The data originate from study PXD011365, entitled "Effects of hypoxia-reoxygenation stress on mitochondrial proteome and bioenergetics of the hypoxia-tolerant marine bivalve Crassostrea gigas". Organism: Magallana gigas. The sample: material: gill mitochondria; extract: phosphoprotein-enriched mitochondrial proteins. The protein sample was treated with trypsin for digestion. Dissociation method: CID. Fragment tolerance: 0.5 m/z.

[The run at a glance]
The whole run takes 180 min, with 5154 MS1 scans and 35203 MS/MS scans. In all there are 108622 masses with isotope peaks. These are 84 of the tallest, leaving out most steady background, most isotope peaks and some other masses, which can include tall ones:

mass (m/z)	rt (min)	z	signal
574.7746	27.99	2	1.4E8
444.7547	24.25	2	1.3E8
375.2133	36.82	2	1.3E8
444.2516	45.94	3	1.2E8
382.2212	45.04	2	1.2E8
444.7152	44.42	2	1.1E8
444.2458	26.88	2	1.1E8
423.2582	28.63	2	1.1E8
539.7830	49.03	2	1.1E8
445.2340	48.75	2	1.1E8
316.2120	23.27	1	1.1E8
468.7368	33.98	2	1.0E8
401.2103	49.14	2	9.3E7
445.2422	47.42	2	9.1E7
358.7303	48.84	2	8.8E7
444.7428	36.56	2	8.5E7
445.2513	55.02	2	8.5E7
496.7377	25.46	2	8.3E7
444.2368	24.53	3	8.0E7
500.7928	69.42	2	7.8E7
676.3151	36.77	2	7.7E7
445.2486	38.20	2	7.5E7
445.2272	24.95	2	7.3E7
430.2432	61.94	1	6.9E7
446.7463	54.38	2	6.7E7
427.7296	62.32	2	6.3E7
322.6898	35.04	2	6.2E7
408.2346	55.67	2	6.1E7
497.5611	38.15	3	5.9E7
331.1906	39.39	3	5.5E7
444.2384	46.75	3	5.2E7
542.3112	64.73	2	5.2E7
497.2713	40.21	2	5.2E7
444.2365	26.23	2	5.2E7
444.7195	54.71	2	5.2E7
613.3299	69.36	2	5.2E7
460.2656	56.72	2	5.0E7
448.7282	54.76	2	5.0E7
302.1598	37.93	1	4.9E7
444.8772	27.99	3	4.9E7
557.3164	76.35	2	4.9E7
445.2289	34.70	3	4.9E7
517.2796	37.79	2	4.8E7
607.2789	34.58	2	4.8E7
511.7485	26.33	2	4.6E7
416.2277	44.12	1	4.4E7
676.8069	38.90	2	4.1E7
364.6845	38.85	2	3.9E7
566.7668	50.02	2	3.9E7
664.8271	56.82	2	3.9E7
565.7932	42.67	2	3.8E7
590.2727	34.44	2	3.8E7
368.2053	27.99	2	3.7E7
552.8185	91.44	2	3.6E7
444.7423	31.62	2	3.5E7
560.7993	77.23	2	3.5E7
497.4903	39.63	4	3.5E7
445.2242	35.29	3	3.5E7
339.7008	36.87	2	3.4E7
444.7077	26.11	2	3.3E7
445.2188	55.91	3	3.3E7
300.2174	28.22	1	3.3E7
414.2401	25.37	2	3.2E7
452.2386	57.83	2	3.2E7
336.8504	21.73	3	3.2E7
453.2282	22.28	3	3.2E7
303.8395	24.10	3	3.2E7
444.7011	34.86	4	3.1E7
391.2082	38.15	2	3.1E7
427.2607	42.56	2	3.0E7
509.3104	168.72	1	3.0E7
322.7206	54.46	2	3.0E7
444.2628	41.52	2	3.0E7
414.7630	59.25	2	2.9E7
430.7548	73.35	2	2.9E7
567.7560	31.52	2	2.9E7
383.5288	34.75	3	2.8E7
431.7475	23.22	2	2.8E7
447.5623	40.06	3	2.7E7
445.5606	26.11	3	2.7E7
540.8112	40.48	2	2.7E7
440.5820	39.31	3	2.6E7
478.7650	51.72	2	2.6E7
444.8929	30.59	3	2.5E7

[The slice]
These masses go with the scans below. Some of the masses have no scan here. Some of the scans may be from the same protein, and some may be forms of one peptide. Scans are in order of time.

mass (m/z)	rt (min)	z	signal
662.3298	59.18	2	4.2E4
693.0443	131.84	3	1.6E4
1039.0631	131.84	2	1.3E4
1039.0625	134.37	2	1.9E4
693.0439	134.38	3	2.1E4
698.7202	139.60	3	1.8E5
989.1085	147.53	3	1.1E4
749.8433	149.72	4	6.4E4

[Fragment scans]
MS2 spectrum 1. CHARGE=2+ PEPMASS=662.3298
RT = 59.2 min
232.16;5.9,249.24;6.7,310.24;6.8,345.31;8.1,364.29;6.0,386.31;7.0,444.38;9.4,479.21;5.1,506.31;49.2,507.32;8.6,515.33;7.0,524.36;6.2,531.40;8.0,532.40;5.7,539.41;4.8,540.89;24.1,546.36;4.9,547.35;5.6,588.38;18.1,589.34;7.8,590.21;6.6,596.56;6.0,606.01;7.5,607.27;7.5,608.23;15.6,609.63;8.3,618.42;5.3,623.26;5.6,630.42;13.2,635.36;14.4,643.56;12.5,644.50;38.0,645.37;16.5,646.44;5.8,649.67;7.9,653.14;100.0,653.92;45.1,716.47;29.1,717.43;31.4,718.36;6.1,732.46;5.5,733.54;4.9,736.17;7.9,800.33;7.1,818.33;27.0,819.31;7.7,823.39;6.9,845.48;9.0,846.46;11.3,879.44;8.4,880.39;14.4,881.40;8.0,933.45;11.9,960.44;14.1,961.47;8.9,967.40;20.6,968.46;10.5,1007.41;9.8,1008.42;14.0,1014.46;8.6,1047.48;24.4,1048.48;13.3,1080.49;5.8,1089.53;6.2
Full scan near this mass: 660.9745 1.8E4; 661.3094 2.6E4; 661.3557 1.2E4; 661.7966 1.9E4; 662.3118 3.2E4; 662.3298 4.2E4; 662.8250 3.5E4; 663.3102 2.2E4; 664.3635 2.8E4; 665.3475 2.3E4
Ions assigned:
653.14,precursor-H2O++
717.43,y7
1047.48,y10
588.38,y6
880.39,b8
1048.48,y10 isotope
933.45,y9
846.46,y8
444.38,y4
345.31,y3
881.40,b8 isotope
531.40,y5
606.01,y11++
607.27,b5
249.24,a2
524.36,y10++
232.16,y2
Sequence: LYNSEEGSVLGR, confident, 99%
Protein: Putative sodium/potassium-transporting ATPase subunit beta-2 (CGI_10028508, K1R7J6, Magallana gigas)

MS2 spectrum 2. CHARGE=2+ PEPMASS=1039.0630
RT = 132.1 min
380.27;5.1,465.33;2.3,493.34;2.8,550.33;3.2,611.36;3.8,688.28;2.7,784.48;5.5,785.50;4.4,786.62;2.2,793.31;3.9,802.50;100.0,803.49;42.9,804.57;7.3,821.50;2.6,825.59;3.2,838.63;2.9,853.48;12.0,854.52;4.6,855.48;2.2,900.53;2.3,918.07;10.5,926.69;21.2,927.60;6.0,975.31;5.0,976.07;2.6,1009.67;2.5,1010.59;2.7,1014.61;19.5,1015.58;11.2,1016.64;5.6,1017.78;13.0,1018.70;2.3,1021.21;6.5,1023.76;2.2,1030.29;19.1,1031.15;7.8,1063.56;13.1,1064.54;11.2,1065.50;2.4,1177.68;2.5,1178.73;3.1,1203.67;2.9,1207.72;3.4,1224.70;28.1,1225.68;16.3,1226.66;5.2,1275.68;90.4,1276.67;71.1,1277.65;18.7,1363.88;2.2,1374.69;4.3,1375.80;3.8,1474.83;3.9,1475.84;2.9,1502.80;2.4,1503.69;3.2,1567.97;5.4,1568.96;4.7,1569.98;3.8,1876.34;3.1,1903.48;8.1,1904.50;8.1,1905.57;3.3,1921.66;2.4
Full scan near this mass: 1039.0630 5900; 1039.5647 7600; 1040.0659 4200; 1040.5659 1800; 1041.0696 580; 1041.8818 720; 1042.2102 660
Ions assigned:
802.50,y7
1275.68,b12
1276.67,b12 isotope
803.49,y7 isotope
1224.70,y11
926.69,y17++
1014.61,y9
1030.29,precursor-H2O++
1225.68,y11 isotope
1063.56,b10
853.48,b8
1064.54,b10 isotope
1015.58,y9 isotope
784.48,y7-H2O
1567.97,y14-NH3
380.27,b4
1568.96,y14-NH3 isotope
854.52,b8 isotope
1374.69,b13
1474.83,a14
1375.80,b13 isotope
1207.72,y11-NH3
825.59,a8
550.33,b6
493.34,b5
1502.80,b14
465.33,a5
900.53,y8-NH3
1363.88,y12-NH3
Sequence: [Gln->pyro-Glu]-QNPGIGFRPIPDVQSTLVR, confident, 99%
Protein: Putative sodium/potassium-transporting ATPase subunit beta-2 (CGI_10028508, K1R7J6, Magallana gigas)

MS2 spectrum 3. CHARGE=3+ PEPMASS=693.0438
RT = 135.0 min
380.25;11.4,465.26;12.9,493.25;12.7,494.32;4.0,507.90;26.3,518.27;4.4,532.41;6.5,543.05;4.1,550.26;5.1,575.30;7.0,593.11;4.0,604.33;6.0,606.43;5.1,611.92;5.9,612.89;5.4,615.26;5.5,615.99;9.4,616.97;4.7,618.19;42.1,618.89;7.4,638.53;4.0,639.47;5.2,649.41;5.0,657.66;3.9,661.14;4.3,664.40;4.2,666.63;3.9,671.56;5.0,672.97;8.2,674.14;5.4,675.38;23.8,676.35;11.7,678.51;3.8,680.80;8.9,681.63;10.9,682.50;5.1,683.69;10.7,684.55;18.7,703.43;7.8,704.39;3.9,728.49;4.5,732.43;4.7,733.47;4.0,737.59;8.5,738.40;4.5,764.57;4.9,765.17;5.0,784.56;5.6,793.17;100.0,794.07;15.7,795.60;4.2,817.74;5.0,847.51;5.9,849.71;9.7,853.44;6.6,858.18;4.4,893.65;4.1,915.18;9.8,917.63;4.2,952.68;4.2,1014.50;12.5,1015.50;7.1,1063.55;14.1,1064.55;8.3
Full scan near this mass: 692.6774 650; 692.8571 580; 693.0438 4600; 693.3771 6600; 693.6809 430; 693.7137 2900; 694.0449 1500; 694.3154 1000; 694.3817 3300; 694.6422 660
Same neutral mass as scan 2, in a different charge state, but 3 min later. The peaks in common include that scan's b4, b5, b6, b8, b10 and y9.
Ions assigned:
793.17,y14++
618.19,y17+++
507.90,y9++
1063.55,b10
465.26,a5
493.25,b5
1014.50,y9
380.25,b4
849.71,y15++
1064.55,b10 isotope
703.43,y6
1015.50,y9 isotope
575.30,y5
853.44,b8
550.26,b6
764.57,y13++
494.32,b5 isotope
704.39,y6 isotope
Sequence: [Gln->pyro-Glu]-QNPGIGFRPIPDVQSTLVR, confident, 99%
Protein: Putative sodium/potassium-transporting ATPase subunit beta-2 (CGI_10028508, K1R7J6, Magallana gigas)

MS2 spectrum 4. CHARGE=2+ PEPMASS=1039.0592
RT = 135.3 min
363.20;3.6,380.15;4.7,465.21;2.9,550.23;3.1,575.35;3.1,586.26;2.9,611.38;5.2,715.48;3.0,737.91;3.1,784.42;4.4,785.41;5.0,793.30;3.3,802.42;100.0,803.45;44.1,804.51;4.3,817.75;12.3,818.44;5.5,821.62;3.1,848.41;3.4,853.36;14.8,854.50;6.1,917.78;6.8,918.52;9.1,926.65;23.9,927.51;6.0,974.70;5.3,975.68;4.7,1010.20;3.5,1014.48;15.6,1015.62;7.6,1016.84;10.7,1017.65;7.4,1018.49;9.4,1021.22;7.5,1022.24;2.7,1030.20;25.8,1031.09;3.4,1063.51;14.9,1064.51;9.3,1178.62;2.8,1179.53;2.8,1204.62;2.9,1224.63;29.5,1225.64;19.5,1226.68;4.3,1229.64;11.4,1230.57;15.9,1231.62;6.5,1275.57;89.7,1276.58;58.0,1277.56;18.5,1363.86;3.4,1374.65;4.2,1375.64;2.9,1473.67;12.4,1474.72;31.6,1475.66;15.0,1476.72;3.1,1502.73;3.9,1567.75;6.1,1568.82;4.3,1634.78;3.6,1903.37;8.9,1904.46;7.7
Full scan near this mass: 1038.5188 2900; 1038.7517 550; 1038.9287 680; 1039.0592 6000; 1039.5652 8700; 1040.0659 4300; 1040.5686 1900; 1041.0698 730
Same neutral mass as scan 3, in a different charge state and at about the same time. The peaks in common include that scan's b4, b6, b8, b10, y5 and y9.
Ions assigned:
802.42,y7
1275.57,b12
1276.58,b12 isotope
803.45,y7 isotope
1474.72,a14
1224.63,y11
1030.20,precursor-H2O++
926.65,y17++
1225.64,y11 isotope
1014.48,y9
1063.51,b10
853.36,b8
1064.51,b10 isotope
1015.62,y9 isotope
1567.75,y14-NH3
854.50,b8 isotope
785.41,y7-NH3
380.15,b4
784.42,y7-H2O
1568.82,y14-NH3 isotope
1374.65,b13
1502.73,b14
363.20,b4-NH3
1363.86,y12-NH3
550.23,b6
575.35,y5
1375.64,b13 isotope
465.21,a5
Sequence: [Gln->pyro-Glu]-QNPGIGFRPIPDVQSTLVR, confident, 99%
Protein: Putative sodium/potassium-transporting ATPase subunit beta-2 (CGI_10028508, K1R7J6, Magallana gigas)

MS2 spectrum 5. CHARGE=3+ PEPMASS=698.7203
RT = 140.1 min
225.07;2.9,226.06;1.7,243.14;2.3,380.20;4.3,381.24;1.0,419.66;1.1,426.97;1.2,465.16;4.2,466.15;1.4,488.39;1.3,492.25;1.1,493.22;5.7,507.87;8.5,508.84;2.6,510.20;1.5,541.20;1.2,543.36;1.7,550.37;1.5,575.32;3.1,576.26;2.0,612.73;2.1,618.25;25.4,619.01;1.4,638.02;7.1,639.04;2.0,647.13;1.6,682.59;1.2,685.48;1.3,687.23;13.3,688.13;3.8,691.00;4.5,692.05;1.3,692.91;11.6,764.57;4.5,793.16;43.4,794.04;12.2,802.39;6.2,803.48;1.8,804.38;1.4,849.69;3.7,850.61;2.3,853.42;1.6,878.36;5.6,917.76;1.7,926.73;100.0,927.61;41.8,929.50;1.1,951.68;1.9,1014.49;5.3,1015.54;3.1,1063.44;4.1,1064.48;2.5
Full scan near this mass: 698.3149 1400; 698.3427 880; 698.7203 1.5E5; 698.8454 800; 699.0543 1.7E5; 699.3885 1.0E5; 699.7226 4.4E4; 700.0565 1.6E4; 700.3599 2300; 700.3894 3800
Against scan 2, this peptide measures about 17.03 Da heavier. Recurring here: that scan's y7, y9 and y17++.
Ions assigned:
926.73,y17++
793.16,y14++
618.25,y17+++
687.23,b13-H2O++
692.91,precursor-H2O+++
507.87,y9++
638.02,b12-H2O++
802.39,y7
493.22,b5-NH3
1014.49,y9
764.57,y13++
691.00,y12++
380.20,b4-NH3
1063.44,b10-NH3
849.69,y15++
575.32,y5
1015.54,y9 isotope
225.07,b2-H2O
1064.48,b10-NH3 isotope
243.14,b2
612.73,y11++
803.48,y7 isotope
381.24,b4-NH3 isotope
Sequence: QNPGIGFRPIPDVQSTLVR, confident, 99%
Protein: Putative sodium/potassium-transporting ATPase subunit beta-2 (CGI_10028508, K1R7J6, Magallana gigas)

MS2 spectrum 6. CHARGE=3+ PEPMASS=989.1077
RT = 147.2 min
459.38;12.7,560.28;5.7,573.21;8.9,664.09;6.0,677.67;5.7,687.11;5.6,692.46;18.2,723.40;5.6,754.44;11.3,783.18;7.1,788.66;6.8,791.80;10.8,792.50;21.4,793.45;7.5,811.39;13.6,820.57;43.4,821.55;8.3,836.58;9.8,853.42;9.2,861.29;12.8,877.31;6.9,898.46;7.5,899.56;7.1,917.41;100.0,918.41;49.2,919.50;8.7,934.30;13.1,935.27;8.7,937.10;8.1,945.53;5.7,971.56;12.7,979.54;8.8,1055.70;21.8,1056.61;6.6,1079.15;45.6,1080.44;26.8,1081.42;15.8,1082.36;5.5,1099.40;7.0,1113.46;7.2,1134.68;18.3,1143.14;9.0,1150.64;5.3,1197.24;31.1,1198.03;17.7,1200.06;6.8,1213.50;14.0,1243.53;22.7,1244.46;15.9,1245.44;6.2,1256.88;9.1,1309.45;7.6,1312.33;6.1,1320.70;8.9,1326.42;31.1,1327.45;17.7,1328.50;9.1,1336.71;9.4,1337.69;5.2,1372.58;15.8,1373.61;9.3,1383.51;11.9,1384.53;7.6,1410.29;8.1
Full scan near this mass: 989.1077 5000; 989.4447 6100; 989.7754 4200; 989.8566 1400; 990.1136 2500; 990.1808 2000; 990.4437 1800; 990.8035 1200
Ions assigned:
917.41,y8
918.41,y8 isotope
820.57,y14++ or y7
1197.24,y21++
1326.42,b12
1080.44,y9
1243.53,y10
1055.70,y18++
692.46,y6 or b13++
1327.45,b12 isotope
1244.46,y10 isotope
1081.42,y9 isotope
1372.58,y11
1213.50,b11
811.39,y14-H2O++
934.30,y16++ or b17-H2O++
1383.51,b13
791.80,y13++
836.58,y22+++
1336.71,b24++
1373.61,y11 isotope
573.21,b5
1410.29,b25++
1384.53,b13 isotope
898.46,y24+++
1099.40,b10
560.28,y4-H2O
Sequence: C[Pyro-carbamidomethyl]EGENPADKDNIGPIEYYPQGGFHFK, leaning, 65%
Protein: Putative sodium/potassium-transporting ATPase subunit beta-2 (CGI_10028508, K1R7J6, Magallana gigas), if the peptide is right

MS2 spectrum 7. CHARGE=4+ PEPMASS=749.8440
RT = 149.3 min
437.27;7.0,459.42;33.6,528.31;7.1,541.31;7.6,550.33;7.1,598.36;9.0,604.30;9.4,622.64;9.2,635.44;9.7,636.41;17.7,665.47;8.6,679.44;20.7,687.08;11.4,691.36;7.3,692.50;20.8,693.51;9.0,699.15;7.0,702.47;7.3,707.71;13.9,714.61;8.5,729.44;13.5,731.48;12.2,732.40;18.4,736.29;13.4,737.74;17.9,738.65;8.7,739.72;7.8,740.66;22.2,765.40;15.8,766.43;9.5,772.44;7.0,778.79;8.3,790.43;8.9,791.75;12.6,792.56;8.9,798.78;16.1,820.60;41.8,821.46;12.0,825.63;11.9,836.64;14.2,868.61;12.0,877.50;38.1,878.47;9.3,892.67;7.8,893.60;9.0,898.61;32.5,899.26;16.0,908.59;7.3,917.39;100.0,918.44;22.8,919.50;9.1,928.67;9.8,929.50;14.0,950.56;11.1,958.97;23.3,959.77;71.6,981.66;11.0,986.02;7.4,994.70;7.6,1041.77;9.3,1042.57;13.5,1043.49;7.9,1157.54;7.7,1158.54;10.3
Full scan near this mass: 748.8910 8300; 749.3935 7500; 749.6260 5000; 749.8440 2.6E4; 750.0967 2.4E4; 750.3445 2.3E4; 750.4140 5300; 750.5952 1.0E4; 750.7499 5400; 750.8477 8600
Ions assigned:
917.39,y8
820.60,y7 or y14++
459.42,y8++
958.97,b17++
918.44,y8 isotope
692.50,y6
679.44,b12++
798.78,y21+++
687.08,y11++
635.44,y5
604.30,b5
693.51,y6 isotope
772.44,b7
Sequence: C[Carbamidomethyl]EGE[Methyl]NPADKDNIGPIEYYPQGGFHFK, doubtful, 35% / C[Carbamidomethyl]E[Methyl]GENPADKDNIGPIEYYPQGGFHFK, doubtful, 35% / C[Carbamidomethyl]EGENPADKD[Methyl]NIGPIEYYPQGGFHFK, doubtful, 10% / C[Carbamidomethyl]EGENPAD[Methyl]KDNIGPIEYYPQGGFHFK, doubtful, 5%
The fragments leave the site open.
Protein: Putative sodium/potassium-transporting ATPase subunit beta-2 (CGI_10028508, K1R7J6, Magallana gigas)

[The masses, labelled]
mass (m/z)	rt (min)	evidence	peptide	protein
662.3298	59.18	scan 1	LYNSEEGSVLGR	Putative sodium/potassium-transporting ATPase subunit beta-2 (K1R7J6)
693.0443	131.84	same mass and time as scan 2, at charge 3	[Gln->pyro-Glu]-QNPGIGFRPIPDVQSTLVR	Putative sodium/potassium-transporting ATPase subunit beta-2 (K1R7J6)
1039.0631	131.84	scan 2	[Gln->pyro-Glu]-QNPGIGFRPIPDVQSTLVR	Putative sodium/potassium-transporting ATPase subunit beta-2 (K1R7J6)
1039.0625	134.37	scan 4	[Gln->pyro-Glu]-QNPGIGFRPIPDVQSTLVR	Putative sodium/potassium-transporting ATPase subunit beta-2 (K1R7J6)
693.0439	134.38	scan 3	[Gln->pyro-Glu]-QNPGIGFRPIPDVQSTLVR	Putative sodium/potassium-transporting ATPase subunit beta-2 (K1R7J6)
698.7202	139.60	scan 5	QNPGIGFRPIPDVQSTLVR	Putative sodium/potassium-transporting ATPase subunit beta-2 (K1R7J6)
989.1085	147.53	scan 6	C[Pyro-carbamidomethyl]EGENPADKDNIGPIEYYPQGGFHFK (uncertain)	Putative sodium/potassium-transporting ATPase subunit beta-2 (K1R7J6), if the peptide is right
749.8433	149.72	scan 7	C[Carbamidomethyl]EGE[Methyl]NPADKDNIGPIEYYPQGGFHFK (site uncertain)	Putative sodium/potassium-transporting ATPase subunit beta-2 (K1R7J6)

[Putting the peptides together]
- Scans 1, 2, 3, 4, 5 and 7: 3 peptides of Putative sodium/potassium-transporting ATPase subunit beta-2 (CGI_10028508, K1R7J6, Magallana gigas). These scans cover residues 33-44, 94-112 and 231-256 of its 313 residues. Scan 6 may belong here too.